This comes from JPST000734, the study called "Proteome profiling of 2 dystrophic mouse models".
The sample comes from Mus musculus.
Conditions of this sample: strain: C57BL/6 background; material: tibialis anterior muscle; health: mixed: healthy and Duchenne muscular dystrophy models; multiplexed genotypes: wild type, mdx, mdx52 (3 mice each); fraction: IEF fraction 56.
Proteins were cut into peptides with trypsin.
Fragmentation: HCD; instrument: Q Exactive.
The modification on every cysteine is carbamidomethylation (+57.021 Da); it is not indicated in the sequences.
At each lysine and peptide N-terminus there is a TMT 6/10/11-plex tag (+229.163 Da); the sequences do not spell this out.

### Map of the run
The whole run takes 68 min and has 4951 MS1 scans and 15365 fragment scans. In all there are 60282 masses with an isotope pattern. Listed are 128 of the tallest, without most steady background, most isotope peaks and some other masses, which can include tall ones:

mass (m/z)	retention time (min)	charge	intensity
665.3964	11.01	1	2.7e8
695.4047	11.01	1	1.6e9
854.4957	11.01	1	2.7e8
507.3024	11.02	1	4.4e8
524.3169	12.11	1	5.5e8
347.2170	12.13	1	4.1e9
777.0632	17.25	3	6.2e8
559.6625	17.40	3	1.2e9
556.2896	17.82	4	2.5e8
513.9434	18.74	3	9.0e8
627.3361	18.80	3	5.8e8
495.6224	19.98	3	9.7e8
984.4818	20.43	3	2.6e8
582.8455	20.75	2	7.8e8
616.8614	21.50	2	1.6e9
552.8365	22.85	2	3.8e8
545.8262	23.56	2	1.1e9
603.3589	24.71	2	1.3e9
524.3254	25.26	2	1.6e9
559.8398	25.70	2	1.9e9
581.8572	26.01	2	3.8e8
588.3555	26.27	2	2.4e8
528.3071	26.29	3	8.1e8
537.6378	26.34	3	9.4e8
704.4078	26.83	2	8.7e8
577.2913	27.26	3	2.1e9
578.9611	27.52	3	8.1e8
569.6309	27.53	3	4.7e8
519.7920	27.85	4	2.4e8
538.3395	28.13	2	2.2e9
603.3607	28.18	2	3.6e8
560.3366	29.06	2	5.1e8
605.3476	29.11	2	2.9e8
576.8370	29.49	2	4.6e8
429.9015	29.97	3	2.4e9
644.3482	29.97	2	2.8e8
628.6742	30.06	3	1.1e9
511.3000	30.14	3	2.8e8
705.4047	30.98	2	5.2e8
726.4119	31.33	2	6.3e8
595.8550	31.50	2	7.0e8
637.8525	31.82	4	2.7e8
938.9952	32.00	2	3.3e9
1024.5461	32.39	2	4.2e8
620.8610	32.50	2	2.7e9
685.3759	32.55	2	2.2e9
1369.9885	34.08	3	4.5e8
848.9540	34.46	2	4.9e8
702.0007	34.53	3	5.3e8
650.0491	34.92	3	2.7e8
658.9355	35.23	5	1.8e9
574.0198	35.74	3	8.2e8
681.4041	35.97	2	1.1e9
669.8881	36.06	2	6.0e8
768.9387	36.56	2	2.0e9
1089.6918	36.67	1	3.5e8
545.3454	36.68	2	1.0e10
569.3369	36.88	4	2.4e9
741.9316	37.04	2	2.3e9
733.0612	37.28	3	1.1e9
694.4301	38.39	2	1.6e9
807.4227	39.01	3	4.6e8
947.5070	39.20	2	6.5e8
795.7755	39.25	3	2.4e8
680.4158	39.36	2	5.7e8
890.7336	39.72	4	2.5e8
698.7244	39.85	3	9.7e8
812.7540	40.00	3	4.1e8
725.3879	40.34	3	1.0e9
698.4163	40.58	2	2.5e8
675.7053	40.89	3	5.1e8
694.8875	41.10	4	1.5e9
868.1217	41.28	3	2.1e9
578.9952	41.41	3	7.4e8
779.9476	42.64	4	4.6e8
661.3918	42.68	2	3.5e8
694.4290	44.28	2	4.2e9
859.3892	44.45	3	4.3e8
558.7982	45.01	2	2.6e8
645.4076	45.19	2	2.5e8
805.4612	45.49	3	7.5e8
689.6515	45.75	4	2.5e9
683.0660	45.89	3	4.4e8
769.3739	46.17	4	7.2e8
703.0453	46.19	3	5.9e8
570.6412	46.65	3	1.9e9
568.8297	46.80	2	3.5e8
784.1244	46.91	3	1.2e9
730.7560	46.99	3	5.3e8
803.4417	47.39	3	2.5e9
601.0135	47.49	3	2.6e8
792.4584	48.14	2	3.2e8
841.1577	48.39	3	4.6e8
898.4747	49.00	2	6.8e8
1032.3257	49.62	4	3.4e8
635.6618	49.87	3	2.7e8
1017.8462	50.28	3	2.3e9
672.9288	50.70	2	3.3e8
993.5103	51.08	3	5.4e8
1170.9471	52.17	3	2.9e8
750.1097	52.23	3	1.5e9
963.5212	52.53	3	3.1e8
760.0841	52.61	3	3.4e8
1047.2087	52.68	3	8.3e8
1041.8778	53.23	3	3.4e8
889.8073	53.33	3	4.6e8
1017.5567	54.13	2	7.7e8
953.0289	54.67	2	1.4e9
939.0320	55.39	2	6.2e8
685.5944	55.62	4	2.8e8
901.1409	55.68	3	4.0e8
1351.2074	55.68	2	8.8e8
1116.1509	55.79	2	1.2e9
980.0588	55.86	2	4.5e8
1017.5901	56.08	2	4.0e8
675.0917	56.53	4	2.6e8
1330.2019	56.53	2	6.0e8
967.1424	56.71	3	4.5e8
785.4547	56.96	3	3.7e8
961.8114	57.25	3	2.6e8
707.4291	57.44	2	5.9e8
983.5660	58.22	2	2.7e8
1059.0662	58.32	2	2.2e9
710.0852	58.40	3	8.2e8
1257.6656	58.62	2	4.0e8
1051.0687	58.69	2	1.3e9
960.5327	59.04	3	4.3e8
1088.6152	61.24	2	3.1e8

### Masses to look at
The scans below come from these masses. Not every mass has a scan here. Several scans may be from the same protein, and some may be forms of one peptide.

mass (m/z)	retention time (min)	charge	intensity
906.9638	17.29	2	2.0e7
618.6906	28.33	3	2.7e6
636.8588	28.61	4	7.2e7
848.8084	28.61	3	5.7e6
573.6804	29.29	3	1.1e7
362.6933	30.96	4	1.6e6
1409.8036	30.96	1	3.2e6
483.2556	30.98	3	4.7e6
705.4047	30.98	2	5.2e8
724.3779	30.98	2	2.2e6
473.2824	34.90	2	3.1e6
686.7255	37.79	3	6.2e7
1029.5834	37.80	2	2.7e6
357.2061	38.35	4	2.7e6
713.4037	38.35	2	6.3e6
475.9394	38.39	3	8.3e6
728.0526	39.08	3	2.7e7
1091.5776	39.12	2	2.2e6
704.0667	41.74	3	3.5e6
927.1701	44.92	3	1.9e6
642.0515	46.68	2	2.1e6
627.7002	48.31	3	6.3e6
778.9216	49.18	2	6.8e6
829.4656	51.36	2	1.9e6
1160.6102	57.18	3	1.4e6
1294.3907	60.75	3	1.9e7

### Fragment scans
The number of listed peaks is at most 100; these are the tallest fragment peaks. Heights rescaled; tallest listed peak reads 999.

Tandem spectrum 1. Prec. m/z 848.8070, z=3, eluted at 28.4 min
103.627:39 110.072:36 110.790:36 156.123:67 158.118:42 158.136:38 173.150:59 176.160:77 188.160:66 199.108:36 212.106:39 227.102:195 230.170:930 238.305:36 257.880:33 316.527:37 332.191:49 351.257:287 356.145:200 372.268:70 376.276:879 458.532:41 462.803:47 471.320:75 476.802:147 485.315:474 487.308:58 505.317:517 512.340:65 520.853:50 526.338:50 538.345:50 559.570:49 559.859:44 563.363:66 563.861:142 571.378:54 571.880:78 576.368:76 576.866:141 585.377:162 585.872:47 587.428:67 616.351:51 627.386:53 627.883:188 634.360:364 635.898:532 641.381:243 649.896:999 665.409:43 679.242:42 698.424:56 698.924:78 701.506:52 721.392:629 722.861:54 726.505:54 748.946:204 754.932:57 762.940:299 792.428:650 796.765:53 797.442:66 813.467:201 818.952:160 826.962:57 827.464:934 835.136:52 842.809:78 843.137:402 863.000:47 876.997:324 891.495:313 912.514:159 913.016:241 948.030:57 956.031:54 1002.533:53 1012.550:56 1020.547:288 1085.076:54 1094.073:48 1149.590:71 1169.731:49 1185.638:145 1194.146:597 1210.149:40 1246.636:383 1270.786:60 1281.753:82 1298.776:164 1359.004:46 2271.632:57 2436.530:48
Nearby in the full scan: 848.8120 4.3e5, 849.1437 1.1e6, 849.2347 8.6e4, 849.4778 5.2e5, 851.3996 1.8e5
Call: KRPEVTEPEEVASEEK - 0.99
From: Monocarboxylate transporter 4 (Slc16a3, P57787)
Interpreted peaks:
649.896 b7(2+)
827.464 b10(2+)
230.170 tag ion
376.276 y1
792.428 y5
721.392 y4
505.317 y2
485.315 b4(2+)
843.137 prec-NH3(3+)
1246.636 y9
634.360 y3
876.997 b11(2+)
891.495 y6
762.940 b9(2+)
1020.547 y7
641.381 b7-NH3(2+)
913.016 b12(2+) iso1
356.145 int. EPE
227.102 int. PE
1298.776 b7
585.377 b6(2+)
818.952 b10-NH3(2+)
912.514 b12(2+)
476.802 b4-NH3(2+)
576.866 b6-NH3(2+)
1281.753 b7-NH3
698.924 b8(2+) iso1
842.809 prec-H2O(3+)
576.368 b6-H2O(2+)
1149.590 y8
372.268 b2(2+)
587.428 b1
1270.786 a7
487.308 y2-H2O
698.424 b8(2+)
956.031 b13(2+)
1085.076 b15(2+)
726.505 b2-NH3
1002.533 y7-H2O
616.351 y3-H2O
526.338 b5-NH3(2+)
1169.731 b6
199.108 int. PE-CO

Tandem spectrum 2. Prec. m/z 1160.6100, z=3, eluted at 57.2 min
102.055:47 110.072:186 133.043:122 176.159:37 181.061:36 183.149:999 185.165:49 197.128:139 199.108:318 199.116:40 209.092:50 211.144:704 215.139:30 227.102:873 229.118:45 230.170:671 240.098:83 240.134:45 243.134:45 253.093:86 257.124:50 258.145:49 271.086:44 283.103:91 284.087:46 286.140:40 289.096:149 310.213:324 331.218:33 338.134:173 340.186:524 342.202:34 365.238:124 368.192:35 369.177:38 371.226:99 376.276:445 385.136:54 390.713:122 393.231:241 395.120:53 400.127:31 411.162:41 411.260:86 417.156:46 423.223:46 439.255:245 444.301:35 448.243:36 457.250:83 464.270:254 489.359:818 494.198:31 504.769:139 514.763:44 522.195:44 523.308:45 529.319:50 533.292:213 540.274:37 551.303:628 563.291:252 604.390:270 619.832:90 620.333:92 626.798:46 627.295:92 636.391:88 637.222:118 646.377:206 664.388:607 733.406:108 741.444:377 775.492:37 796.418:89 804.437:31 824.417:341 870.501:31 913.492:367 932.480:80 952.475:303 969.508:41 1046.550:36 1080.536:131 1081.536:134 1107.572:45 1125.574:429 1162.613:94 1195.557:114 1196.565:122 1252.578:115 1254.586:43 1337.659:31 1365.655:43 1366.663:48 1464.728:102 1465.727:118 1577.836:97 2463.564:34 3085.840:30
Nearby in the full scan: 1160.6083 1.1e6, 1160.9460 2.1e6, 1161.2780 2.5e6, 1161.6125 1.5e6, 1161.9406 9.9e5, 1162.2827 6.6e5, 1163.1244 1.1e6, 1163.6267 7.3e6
Call: YASICQQN[Deamidated]GIVPIVEPEILPDGDHDLK - 0.98
From: Fructose-bisphosphate aldolase A (Aldoa, P05064) (or a close relative)
Interpreted peaks:
183.149 int. PI-CO
227.102 int. EP
489.359 y2
211.144 int. PI
230.170 tag ion
551.303 b3
664.388 b4
340.186 int. PEI
376.276 y1
1125.574 y8
741.444 y4
913.492 y6
824.417 b5
310.213 int. IVP
199.108 int. EP-CO
952.475 b6
604.390 y3
464.270 b2
563.291 y8(2+)
439.255 int. PIVE
393.231 b1
533.292 b3-H2O
646.377 b4-H2O
110.072 immonium H
289.096 int. CQ
197.128 int. VP
1081.536 b7 iso1
1080.536 b7
365.238 a1
133.043 immonium C(cam)
1196.565 b8 iso1
1465.727 b11 iso1
637.222 int. PDGDHD
1252.578 b9
1195.557 b8
1464.728 b11
371.226 y4(2+)
1577.836 y12
620.333 y9(2+) iso1
619.832 y9(2+)
796.418 a5
636.391 a4
253.093 int. DH
457.250 y6(2+)
385.136 int. PDGD
209.092 int. EP-H2O
257.124 int. QQ
1366.663 b10 iso1
102.055 immonium E
417.156 int. CQQ
1107.572 y8-H2O
523.308 a3
243.134 int. EI
229.118 int. VE
522.195 int. PDGDH
514.763 y7(2+)
1365.655 b10
286.140 int. N[Deamidated]GI
448.243 y6-H2O(2+)
342.202 int. IVE
215.139 int. EI-CO

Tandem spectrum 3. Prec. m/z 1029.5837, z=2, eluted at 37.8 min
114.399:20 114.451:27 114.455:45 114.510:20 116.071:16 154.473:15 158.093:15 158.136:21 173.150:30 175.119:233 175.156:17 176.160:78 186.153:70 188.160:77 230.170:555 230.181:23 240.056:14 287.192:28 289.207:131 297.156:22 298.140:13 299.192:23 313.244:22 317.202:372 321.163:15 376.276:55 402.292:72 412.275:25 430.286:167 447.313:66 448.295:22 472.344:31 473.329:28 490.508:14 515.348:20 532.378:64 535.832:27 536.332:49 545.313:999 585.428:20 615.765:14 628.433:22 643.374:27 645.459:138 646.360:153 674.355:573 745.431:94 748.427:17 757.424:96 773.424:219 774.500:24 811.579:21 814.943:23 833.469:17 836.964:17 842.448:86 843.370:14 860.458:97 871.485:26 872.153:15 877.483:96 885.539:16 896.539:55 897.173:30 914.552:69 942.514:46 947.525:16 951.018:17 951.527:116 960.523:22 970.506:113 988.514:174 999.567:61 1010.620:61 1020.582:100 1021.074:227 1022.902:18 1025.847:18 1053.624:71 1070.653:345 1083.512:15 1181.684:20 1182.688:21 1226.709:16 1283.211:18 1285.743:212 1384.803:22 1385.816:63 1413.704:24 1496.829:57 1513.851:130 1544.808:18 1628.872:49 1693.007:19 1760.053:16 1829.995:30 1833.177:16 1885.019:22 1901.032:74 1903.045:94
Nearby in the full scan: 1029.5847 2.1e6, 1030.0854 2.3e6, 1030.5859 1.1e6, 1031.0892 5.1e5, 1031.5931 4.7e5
Call: SLDEVSQPAQELKR - 0.99
From: Collagen alpha-3(VI) chain (Col6a3, E9PWQ3)
Interpreted peaks:
545.313 b3
674.355 b4
230.170 tag ion
317.202 b1
1070.653 y7
175.119 y1
1021.074 prec-NH3(2+)
773.424 b5
1285.743 y9
988.514 b7
430.286 b2
646.360 a4
645.459 y3
289.207 a1
1513.851 y11
970.506 b7-H2O
1020.582 prec-H2O(2+)
860.458 b6
757.424 y11(2+)
745.431 a5
842.448 b6-H2O
402.292 a2
1053.624 y7-NH3
532.378 y2
1496.829 y11-NH3
896.539 int. PAQELK
1628.872 y12
535.832 y7(2+)
643.374 y9(2+)
871.485 y13(2+)
412.275 b2-H2O
774.500 y4
1413.704 b11
814.943 y12(2+)
1384.803 y10
628.433 y3-NH3
960.523 a7
297.156 int. QPA
1182.688 y8-NH3 iso1
515.348 y2-NH3
1181.684 y8-NH3
748.427 y11-H2O(2+)
885.539 y5-NH3
158.093 y1-NH3

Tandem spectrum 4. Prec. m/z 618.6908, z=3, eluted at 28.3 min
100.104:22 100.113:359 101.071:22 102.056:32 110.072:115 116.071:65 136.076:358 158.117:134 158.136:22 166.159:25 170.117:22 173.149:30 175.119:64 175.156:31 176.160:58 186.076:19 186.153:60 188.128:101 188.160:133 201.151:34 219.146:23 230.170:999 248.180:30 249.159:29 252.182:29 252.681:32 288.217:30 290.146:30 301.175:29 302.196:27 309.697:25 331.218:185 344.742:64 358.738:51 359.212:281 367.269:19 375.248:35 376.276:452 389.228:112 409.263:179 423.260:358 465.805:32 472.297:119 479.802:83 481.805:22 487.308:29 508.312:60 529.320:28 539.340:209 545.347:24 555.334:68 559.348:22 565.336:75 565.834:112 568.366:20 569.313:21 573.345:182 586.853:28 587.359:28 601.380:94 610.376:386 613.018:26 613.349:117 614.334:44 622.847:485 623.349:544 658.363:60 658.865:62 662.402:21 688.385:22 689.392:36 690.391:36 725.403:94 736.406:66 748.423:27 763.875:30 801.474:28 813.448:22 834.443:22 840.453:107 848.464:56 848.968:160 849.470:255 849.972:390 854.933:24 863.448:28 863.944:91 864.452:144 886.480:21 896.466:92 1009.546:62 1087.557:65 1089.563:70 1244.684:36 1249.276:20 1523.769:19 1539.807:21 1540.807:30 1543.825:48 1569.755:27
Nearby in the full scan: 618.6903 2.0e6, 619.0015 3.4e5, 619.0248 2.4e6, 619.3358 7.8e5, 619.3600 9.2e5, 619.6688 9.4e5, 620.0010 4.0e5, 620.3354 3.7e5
Call: EKELGNDAYK - 0.99
From: Stress-induced-phosphoprotein 1 (Stip1, Q60864)
Interpreted peaks:
230.170 tag ion
623.349 b7(2+) iso1
622.847 b7(2+)
376.276 y1
610.376 y3
136.076 immonium Y
423.260 b3(2+)
359.212 b1
539.340 y2
331.218 a1
725.403 y4
896.466 y6
479.802 b4(2+)
565.336 b6(2+)
1009.546 y7
658.865 b8(2+) iso1
658.363 b8(2+)
508.312 b5(2+)
358.738 b2(2+)
614.334 b7-NH3(2+)
1244.684 b7
102.056 immonium E
748.423 y9(2+)
613.018 prec-NH3(3+)

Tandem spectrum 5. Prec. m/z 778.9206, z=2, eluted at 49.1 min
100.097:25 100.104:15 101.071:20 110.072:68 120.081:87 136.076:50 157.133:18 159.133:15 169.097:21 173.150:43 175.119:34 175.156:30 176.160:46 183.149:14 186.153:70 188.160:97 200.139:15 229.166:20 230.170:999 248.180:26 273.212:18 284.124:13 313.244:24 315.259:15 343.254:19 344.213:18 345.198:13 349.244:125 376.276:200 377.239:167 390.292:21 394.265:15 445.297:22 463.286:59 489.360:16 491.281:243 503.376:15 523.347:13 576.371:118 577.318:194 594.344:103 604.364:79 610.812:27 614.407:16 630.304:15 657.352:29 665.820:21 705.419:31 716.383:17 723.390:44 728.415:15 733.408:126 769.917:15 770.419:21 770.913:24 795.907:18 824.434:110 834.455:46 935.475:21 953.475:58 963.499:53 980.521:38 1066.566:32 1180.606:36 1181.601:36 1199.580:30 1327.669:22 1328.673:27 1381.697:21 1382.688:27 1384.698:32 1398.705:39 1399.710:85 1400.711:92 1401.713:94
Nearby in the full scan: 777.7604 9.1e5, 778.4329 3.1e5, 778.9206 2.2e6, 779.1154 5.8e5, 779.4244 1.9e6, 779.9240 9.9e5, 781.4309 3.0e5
Call: FNLETEW[Dioxidation]K - 0.90
From: Dynamin-like GTPase OPA1, mitochondrial (Opa1, P58281)
Interpreted peaks:
230.170 tag ion
491.281 b2
376.276 y1
577.318 y2-NH3
377.239 b1
733.408 b4
349.244 a1
576.371 a3
824.434 y4
594.344 y2
120.081 immonium F
604.364 b3
463.286 a2
953.475 y5
963.499 b6
834.455 b5
723.390 y3
1181.601 y7 iso1
1180.606 y7
1066.566 y6
770.913 prec-H2O(2+) iso2
770.419 prec-H2O(2+) iso1
935.475 y5-H2O
716.383 b4-NH3
769.917 prec-H2O(2+)

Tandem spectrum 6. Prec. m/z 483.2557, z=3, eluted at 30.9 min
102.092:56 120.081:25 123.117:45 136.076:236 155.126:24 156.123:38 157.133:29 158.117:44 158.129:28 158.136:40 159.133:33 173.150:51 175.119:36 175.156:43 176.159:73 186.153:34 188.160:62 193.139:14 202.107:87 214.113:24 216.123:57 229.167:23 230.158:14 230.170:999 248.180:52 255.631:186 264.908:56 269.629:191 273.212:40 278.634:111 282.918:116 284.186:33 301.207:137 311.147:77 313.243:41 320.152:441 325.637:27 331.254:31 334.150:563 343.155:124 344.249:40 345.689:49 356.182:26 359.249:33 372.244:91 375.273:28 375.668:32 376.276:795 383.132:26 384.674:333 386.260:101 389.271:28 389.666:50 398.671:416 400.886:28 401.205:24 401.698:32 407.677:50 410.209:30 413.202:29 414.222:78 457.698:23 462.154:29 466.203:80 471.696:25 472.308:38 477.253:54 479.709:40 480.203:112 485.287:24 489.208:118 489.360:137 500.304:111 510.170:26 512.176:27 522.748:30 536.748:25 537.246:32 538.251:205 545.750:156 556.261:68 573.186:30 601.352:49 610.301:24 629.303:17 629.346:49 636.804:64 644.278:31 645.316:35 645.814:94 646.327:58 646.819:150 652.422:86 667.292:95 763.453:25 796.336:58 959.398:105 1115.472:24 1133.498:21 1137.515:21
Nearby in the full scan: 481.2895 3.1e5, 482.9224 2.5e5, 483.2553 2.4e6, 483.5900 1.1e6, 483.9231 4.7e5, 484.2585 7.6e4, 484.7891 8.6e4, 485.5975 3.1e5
Call: AAQEEYIK + a calcium ion in place of two protons (+37.947 Da) (site open) - 0.90
From: Fructose-bisphosphate aldolase A (Aldoa, P05064)
Interpreted peaks:
230.170 tag ion
376.276 y1
136.076 immonium Y
301.207 b1
489.360 y2
500.304 b3
959.398 b6
372.244 b2
652.422 y3
796.336 b5
477.253 prec-H2O(3+)
601.352 a4
629.346 b4
344.249 a2
273.212 a1
472.308 a3
359.249 y1-NH3
401.698 y4-NH3(2+)
410.209 y4(2+)
573.186 int. EE[Cation:Ca]YI
401.205 y4-H2O(2+)

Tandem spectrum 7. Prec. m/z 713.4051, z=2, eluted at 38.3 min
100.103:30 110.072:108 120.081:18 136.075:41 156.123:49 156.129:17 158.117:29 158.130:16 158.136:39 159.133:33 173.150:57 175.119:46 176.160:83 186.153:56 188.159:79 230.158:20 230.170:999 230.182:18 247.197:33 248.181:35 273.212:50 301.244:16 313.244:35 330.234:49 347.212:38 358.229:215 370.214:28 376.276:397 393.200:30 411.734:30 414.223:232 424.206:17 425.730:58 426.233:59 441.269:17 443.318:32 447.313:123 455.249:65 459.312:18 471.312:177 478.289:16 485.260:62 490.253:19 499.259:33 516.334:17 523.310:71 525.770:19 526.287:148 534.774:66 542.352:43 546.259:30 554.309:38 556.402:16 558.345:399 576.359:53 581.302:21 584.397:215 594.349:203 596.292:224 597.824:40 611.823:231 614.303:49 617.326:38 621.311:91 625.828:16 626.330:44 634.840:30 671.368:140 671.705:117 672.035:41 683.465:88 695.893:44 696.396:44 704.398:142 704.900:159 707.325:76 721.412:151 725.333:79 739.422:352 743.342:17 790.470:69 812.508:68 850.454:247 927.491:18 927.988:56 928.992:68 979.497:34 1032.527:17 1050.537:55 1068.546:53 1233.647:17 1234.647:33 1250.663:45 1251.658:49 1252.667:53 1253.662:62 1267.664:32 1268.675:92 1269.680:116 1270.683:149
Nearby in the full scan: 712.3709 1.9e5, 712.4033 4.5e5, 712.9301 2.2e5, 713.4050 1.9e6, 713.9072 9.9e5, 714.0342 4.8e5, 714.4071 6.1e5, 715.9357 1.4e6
Call: QIIVEEAK, carrying a calcium ion in place of two protons (+37.947 Da) at an undetermined site - 0.90
From: Cofilin-2 (Cfl2, P45591)
Interpreted peaks:
230.170 tag ion
558.345 y3-H2O
376.276 y1
850.454 b5
358.229 b1
584.397 b3
471.312 b2
704.900 prec-H2O(2+) iso1
704.398 prec-H2O(2+)
447.313 y2
683.465 b4
725.333 y4-H2O
1050.537 b7
576.359 y3
330.234 a1
979.497 b6
443.318 a2
1032.527 b7-H2O
743.342 y4
556.402 a3

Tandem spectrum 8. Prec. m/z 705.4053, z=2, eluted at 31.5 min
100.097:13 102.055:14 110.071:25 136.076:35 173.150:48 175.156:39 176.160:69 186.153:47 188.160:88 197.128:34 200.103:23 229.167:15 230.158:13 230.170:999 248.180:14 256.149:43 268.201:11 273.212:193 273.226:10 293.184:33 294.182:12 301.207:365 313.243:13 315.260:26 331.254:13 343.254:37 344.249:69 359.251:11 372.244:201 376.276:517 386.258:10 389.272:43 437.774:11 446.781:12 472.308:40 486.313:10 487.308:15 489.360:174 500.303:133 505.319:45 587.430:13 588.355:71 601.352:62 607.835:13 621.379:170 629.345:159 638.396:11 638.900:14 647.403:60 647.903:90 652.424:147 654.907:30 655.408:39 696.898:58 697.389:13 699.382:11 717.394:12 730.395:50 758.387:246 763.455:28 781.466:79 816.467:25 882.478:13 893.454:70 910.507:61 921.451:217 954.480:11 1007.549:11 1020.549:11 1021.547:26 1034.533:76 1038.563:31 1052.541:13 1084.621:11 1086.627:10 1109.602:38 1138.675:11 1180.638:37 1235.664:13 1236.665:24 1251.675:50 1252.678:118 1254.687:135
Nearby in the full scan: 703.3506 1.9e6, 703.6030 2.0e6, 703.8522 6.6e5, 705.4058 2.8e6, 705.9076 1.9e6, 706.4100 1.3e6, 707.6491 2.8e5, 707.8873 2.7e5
Relative to scan 6, the neutral mass is about 37.95 Da lighter. The peaks in common include that scan's b1, b2, b3, b4, y1, y2 and y3. Shifted by that mass: scan 6's b5 to 758.387, b6 to 921.451.
Call: AAQEEYIK - 0.99
From: Fructose-bisphosphate aldolase A (Aldoa, P05064)
Interpreted peaks:
230.170 tag ion
376.276 y1
301.207 b1
758.387 b5
921.451 b6
372.244 b2
273.212 a1
489.360 y2
629.345 b4
652.424 y3
500.303 b3
781.466 y4
1034.533 b7
893.454 a6
344.249 a2
601.352 a4
910.507 y5
696.898 prec-NH3(2+)
730.395 a5
472.308 a3
1109.602 y7
136.076 immonium Y
1038.563 y6
763.455 y4-H2O
1021.547 y6-NH3
200.103 int. AQ
102.055 immonium E
1020.549 y6-H2O
359.251 y1-NH3

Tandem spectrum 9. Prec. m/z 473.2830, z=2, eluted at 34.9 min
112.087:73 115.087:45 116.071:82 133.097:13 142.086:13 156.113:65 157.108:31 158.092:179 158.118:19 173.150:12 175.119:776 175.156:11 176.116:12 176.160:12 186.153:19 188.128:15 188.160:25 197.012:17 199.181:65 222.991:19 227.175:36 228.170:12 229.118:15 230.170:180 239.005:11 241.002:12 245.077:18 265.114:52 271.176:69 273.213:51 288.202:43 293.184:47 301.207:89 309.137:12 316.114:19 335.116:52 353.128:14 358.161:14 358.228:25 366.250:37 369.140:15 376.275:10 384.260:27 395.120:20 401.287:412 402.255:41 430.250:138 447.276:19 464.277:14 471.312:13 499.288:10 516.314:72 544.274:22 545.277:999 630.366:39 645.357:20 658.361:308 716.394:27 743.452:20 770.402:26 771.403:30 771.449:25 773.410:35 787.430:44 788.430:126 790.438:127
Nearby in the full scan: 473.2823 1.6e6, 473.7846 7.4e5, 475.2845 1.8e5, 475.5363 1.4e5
Call: none found

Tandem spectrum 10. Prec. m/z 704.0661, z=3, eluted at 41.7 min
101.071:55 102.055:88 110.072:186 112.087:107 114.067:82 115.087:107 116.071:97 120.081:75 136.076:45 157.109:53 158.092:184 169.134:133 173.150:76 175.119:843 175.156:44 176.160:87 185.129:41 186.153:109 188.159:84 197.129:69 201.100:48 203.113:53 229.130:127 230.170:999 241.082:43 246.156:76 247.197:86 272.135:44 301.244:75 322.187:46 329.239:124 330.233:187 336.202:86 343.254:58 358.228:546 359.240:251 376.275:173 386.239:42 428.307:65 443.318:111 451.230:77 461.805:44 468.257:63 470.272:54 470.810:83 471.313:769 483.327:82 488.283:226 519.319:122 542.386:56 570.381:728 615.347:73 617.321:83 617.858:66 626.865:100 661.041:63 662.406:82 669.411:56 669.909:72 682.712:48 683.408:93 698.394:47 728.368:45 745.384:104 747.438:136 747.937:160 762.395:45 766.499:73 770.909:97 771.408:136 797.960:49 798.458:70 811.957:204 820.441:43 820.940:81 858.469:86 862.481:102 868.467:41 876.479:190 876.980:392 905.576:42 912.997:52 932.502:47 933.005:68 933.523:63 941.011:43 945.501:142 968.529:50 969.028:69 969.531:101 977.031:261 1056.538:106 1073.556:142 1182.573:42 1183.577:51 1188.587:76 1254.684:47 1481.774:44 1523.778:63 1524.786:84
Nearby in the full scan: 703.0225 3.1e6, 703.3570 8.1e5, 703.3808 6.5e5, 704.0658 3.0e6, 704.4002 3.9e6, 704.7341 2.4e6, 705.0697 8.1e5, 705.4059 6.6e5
Call: QLVPVRDQSLQEELAR - 0.99
From: Alpha-actinin-2 (Actn2, Q9JI91)
Interpreted peaks:
230.170 tag ion
175.119 y1
471.313 b2
570.381 b3
358.228 b1
876.980 y15(2+)
359.240 y3
488.283 y4
811.957 b12(2+)
876.479 b13(2+)
330.233 a1
158.092 y1-NH3
747.937 b11(2+) iso1
1073.556 y9
945.501 y8
747.438 b11(2+)
771.408 y13(2+) iso1
169.134 int. VP-CO
229.130 y2-NH3
519.319 b7(2+)
443.318 a2
112.087 immonium R-NH3
1056.538 y9-NH3
745.384 y6
626.865 b9(2+)
770.909 y13(2+)
683.408 b10(2+)
102.055 immonium E
858.469 y7
1524.786 y13-NH3 iso1
617.321 y5
820.940 y14(2+) iso1
1188.587 y10
246.156 y2
766.499 b5
197.129 int. VP
617.858 b9-H2O(2+)
1523.778 y13-NH3
468.257 int. PVRD
542.386 a3
101.071 immonium Q
470.272 y4-H2O
157.109 y1-H2O
698.394 prec-NH3(3+)
762.395 y13-NH3(2+)
461.805 b6(2+)
272.135 int. RD
820.441 y14(2+)
905.576 b6-NH3
868.467 y15-NH3(2+)
185.129 int. LA

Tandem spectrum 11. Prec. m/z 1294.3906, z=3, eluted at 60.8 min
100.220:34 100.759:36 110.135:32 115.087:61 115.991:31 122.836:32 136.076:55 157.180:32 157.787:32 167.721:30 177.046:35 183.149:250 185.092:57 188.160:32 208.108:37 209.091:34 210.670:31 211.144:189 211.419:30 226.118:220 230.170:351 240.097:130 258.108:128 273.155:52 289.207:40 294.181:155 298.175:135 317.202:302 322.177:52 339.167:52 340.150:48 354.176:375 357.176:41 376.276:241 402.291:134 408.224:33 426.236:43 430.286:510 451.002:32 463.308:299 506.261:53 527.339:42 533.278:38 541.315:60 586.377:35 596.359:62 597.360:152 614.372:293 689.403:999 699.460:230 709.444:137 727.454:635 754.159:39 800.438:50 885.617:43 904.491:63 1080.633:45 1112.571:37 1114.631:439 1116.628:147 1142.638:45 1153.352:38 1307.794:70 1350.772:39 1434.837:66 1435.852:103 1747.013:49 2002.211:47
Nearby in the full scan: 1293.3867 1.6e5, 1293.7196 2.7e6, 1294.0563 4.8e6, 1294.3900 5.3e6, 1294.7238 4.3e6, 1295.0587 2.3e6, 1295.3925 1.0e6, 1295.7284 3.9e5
Call: SLPSLPQQLIQPLTTYVSGGVQEVPLSQPESK with an M+2 precursor - 0.85
From: Collagen alpha-3(VI) chain (Col6a3, E9PWQ3)
Interpreted peaks:
689.403 y4
727.454 b5
430.286 b2
1114.631 y8
354.176 int. PQQ
230.170 tag ion
317.202 b1
463.308 y2
614.372 b4
183.149 int. LP-CO
376.276 y1
699.460 a5
226.118 int. PQ
211.144 int. LP
597.360 b4-H2O iso1
709.444 b5-H2O
298.175 int. LPS
402.291 a2
240.097 int. QE-H2O
258.108 int. QE
904.491 y6
596.359 b4-H2O
185.092 int. PS
136.076 immonium Y
339.167 int. VQE-H2O
800.438 y5-NH3
1080.633 b8
426.236 int. SLPQ
527.339 b3
357.176 int. VQE
289.207 a1
586.377 a4

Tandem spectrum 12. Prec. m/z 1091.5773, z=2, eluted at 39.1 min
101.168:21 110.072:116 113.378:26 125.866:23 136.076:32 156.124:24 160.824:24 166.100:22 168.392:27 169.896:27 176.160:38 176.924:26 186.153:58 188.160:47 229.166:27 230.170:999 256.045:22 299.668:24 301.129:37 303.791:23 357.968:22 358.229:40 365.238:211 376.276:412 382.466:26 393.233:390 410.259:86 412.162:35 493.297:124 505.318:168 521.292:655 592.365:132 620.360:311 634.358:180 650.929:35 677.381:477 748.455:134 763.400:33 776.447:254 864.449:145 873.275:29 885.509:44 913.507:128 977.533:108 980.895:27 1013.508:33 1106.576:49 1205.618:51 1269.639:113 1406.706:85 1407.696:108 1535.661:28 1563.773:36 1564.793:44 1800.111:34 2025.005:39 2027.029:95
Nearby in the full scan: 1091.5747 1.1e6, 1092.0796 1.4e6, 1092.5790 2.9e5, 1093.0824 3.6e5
Call: YQVGVHYELTEEEK - 0.99
From: Cytoplasmic dynein 1 heavy chain 1 (Dync1h1, Q9JHU4)
Interpreted peaks:
230.170 tag ion
521.292 b2
677.381 b4
376.276 y1
393.233 b1
620.360 b3
776.447 b5
365.238 a1
634.358 y3
505.318 y2
864.449 y5
748.455 a5
592.365 a3
913.507 b6
493.297 a2
110.072 immonium H
1269.639 y8
977.533 y6
1406.706 y9
1205.618 b8
1106.576 y7
885.509 a6
301.129 int. HY
763.400 y4
136.076 immonium Y

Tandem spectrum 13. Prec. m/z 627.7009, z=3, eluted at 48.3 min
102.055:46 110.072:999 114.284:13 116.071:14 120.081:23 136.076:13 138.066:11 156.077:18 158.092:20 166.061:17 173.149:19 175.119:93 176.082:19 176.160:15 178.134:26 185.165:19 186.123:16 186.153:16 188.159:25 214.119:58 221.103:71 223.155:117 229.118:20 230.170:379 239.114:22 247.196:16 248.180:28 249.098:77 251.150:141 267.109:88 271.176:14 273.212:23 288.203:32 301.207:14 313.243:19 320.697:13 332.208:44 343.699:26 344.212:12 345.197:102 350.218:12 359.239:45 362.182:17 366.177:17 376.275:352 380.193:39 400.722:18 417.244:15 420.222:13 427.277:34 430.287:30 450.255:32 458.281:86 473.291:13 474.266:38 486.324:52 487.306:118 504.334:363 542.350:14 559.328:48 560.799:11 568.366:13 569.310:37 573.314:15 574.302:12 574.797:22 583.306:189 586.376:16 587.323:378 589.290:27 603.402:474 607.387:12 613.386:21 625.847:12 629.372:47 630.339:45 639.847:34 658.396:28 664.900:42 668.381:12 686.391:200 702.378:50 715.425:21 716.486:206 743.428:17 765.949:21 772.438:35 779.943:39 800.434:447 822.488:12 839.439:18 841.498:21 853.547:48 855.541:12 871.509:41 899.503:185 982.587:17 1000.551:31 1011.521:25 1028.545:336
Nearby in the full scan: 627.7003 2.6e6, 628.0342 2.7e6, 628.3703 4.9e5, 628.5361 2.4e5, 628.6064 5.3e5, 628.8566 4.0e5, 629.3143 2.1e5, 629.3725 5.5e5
Call: DLQ[Deamidated]VNVEHLVQK - 0.99
From: ATP-dependent 6-phosphofructokinase, muscle type (Pfkm, P47857)
Interpreted peaks:
110.072 immonium H
603.402 y3
800.434 b5
230.170 tag ion
587.323 b3
504.334 y2
376.275 y1
1028.545 b7
716.486 y4
686.391 b4
583.306 b8(2+)
899.503 b6
251.150 int. HL
487.306 y2-NH3
223.155 int. HL-CO
345.197 b1
267.109 int. EH
458.281 b2
249.098 int. EH-H2O
214.119 int. VN
486.324 y2-H2O
559.328 a3
853.547 y5
102.055 immonium E
871.509 a6
380.193 int. EHL
569.310 b3-H2O
772.438 a5
639.847 b9(2+)
427.277 y5(2+)
1000.551 a7
430.287 a2
658.396 a4
1011.521 b7-NH3
239.114 int. EH-CO
574.797 b8-NH3(2+)
229.118 int. Q[Deamidated]V
366.177 int. VEH
362.182 int. EHL-H2O
982.587 y6
586.376 y3-NH3
186.123 int. VN-CO
668.381 b4-H2O
350.218 int. HLV
574.302 b8-H2O(2+)

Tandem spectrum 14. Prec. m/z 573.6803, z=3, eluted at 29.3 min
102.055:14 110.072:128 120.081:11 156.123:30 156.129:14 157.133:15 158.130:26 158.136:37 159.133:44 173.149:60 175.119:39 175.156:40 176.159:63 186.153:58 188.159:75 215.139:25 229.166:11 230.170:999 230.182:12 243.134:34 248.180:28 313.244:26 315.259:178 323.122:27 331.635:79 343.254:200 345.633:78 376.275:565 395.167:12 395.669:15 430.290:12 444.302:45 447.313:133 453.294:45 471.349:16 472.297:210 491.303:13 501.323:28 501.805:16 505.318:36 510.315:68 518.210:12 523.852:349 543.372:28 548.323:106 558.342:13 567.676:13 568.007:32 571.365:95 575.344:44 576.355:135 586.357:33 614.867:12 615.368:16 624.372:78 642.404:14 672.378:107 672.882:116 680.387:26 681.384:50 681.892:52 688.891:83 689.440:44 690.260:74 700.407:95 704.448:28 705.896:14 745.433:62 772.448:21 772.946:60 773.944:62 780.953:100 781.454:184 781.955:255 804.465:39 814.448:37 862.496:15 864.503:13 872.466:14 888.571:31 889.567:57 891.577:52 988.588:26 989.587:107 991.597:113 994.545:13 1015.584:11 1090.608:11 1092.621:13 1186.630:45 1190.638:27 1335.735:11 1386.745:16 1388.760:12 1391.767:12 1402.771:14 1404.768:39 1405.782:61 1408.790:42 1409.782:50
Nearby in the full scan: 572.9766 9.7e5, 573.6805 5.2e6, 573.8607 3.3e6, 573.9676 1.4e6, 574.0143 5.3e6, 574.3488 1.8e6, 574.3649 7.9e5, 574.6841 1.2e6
Call: LEVENKGDK - 0.99
From: Myomesin-1 (Myom1, Q62234)
Interpreted peaks:
230.170 tag ion
376.275 y1
472.297 b2
343.254 b1
315.259 a1
672.882 b8(2+) iso1
672.378 b8(2+)
548.323 y3
571.365 b3
700.407 b4
688.891 y8(2+)
624.372 y7(2+)
510.315 y5(2+)
453.294 y4(2+)
444.302 a2
814.448 b5
586.357 b6(2+)
568.007 prec-NH3(3+)
543.372 a3
615.368 y7-H2O(2+)
501.805 y5-NH3(2+)
102.055 immonium E
567.676 prec-H2O(3+)
491.303 y2
614.867 b7(2+)

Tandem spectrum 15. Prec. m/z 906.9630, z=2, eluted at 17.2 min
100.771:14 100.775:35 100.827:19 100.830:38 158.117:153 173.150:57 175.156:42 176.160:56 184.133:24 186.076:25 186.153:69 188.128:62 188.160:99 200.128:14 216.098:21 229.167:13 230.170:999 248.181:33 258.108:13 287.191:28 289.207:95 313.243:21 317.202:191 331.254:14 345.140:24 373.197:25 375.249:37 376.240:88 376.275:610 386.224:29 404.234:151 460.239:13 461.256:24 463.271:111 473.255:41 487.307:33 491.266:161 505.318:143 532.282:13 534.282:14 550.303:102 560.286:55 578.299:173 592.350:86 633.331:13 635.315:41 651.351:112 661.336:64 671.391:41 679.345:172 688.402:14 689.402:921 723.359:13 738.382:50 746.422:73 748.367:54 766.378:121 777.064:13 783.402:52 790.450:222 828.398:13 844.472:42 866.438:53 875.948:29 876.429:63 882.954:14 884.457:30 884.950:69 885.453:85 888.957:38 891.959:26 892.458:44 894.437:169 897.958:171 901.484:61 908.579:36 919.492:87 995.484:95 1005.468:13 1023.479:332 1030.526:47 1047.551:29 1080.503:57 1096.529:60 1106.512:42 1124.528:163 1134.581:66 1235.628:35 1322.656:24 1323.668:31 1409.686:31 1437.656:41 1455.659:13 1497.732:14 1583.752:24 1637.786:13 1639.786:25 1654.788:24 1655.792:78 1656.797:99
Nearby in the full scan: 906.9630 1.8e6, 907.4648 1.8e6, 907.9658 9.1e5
Call: SSSSTSQETPSEK - 0.99
From: Protein FAM210A (Fam210a, Q8BGY7)
Interpreted peaks:
230.170 tag ion
689.402 y4
376.275 y1
1023.479 b8
790.450 y5
317.202 b1
578.299 b4
679.345 b5
897.958 prec-H2O(2+)
894.437 b7
1124.528 b9
491.266 b3
404.234 b2
505.318 y2
766.378 b6
651.351 a5
463.271 a3
550.303 a4
289.207 a1
995.484 a8
376.240 a2
919.492 y6
592.350 y3
1134.581 y8
661.336 b5-H2O
876.429 b7-H2O
901.484 y6-H2O
1096.529 a9
560.286 b4-H2O
748.367 b6-H2O
866.438 a7
738.382 a6
1030.526 y7-NH3
1106.512 b9-H2O
671.391 y4-H2O
473.255 b3-H2O
1437.656 b12
1235.628 y9
487.307 y2-H2O
1323.668 y10 iso1
1409.686 y11
1047.551 y7
386.224 b2-H2O
345.140 int. SQE
1322.656 y10
216.098 int. SQ
258.108 int. QE
1005.468 b8-H2O

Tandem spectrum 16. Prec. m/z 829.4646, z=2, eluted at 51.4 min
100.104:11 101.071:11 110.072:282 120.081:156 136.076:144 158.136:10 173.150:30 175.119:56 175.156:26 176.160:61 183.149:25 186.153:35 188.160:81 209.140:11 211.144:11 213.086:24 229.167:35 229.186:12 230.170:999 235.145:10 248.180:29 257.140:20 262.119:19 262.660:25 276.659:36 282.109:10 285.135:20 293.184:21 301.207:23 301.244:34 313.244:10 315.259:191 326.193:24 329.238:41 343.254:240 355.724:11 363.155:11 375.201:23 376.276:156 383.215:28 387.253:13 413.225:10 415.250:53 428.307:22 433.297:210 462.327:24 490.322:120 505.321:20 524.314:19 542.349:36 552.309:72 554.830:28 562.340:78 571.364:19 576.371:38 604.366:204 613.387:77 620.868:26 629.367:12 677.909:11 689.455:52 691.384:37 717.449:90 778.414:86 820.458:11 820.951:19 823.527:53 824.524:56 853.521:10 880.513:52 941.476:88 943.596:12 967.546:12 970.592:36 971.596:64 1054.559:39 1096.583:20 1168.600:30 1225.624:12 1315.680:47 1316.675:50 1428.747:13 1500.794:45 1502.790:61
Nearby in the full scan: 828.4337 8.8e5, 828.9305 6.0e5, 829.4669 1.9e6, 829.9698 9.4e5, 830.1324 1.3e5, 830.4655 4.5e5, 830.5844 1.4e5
Call: IFNLYSEEGK - 0.99
From: ATP-dependent 6-phosphofructokinase, muscle type (Pfkm, P47857)
Interpreted peaks:
230.170 tag ion
343.254 b1
433.297 y2
604.366 b3
315.259 a1
120.081 immonium F
376.276 y1
136.076 immonium Y
490.322 b2
717.449 b4
941.476 y6
778.414 y5
562.340 y3
880.513 b5
689.455 a4
1316.675 y9 iso1
1315.680 y9
1054.559 y7
576.371 a3
691.384 y4
1168.600 y8
462.327 a2
375.201 int. FNL
1096.583 b7
820.951 prec-NH3(2+)
262.119 int. FN
967.546 b6
1225.624 b8
820.458 prec-H2O(2+)

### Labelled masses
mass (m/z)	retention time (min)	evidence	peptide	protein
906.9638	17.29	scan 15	SSSSTSQETPSEK	Fam210a
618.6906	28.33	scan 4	EKELGNDAYK	Stip1
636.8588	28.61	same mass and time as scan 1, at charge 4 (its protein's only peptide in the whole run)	KRPEVTEPEEVASEEK	Slc16a3 (rests on one peptide)
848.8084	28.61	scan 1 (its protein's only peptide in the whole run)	KRPEVTEPEEVASEEK	Slc16a3 (rests on one peptide)
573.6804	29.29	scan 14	LEVENKGDK	Myom1
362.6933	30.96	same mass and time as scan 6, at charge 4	AAQEEYIK with a calcium ion in place of two protons (+37.947 Da) (unlocalised)	Aldoa
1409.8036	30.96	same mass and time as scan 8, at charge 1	AAQEEYIK	Aldoa
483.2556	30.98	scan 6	AAQEEYIK plus a calcium ion in place of two protons (+37.947 Da), site not determined	Aldoa
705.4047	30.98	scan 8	AAQEEYIK	Aldoa
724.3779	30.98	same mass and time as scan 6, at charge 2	AAQEEYIK, carrying a calcium ion in place of two protons (+37.947 Da) at an undetermined site	Aldoa
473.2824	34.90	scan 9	no label	-
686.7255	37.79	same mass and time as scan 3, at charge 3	SLDEVSQPAQELKR	Col6a3
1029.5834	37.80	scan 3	SLDEVSQPAQELKR	Col6a3
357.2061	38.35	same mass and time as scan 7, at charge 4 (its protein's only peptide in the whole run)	QIIVEEAK with a calcium ion in place of two protons (+37.947 Da); the site is not settled	Cfl2 (rests on one peptide)
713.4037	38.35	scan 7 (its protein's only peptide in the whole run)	QIIVEEAK with a calcium ion in place of two protons (+37.947 Da) (unlocalised)	Cfl2 (rests on one peptide)
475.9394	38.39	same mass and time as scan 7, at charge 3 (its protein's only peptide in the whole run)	QIIVEEAK with a calcium ion in place of two protons (+37.947 Da); the site is not settled	Cfl2 (rests on one peptide)
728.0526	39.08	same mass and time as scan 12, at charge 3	YQVGVHYELTEEEK	Dync1h1
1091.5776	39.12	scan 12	YQVGVHYELTEEEK	Dync1h1
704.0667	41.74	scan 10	QLVPVRDQSLQEELAR	Actn2
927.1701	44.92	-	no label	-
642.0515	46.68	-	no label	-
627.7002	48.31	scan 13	DLQ[Deamidated]VNVEHLVQK	Pfkm
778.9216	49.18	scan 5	FNLETEW[Dioxidation]K	Opa1
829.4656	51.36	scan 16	IFNLYSEEGK	Pfkm
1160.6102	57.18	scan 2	YASICQQN[Deamidated]GIVPIVEPEILPDGDHDLK	Aldoa (or a close relative)
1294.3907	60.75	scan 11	SLPSLPQQLIQPLTTYVSGGVQEVPLSQPESK with an M+2 precursor	Col6a3

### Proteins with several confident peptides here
- Scans 2, 6 and 8: 2 peptides of Fructose-bisphosphate aldolase A (Aldoa, P05064). These scans cover residues 174-200 and 323-330 of its 364 residues. 1 of the peptides could also come from a close relative.
- Scans 3 and 11: 2 peptides of Collagen alpha-3(VI) chain (Col6a3, E9PWQ3). These scans cover residues 560-573 and 803-834 of its 3284 residues.
- Scans 13 and 16: 2 peptides of ATP-dependent 6-phosphofructokinase, muscle type (Pfkm, P47857). These scans cover residues 604-615 and 640-649 of its 780 residues.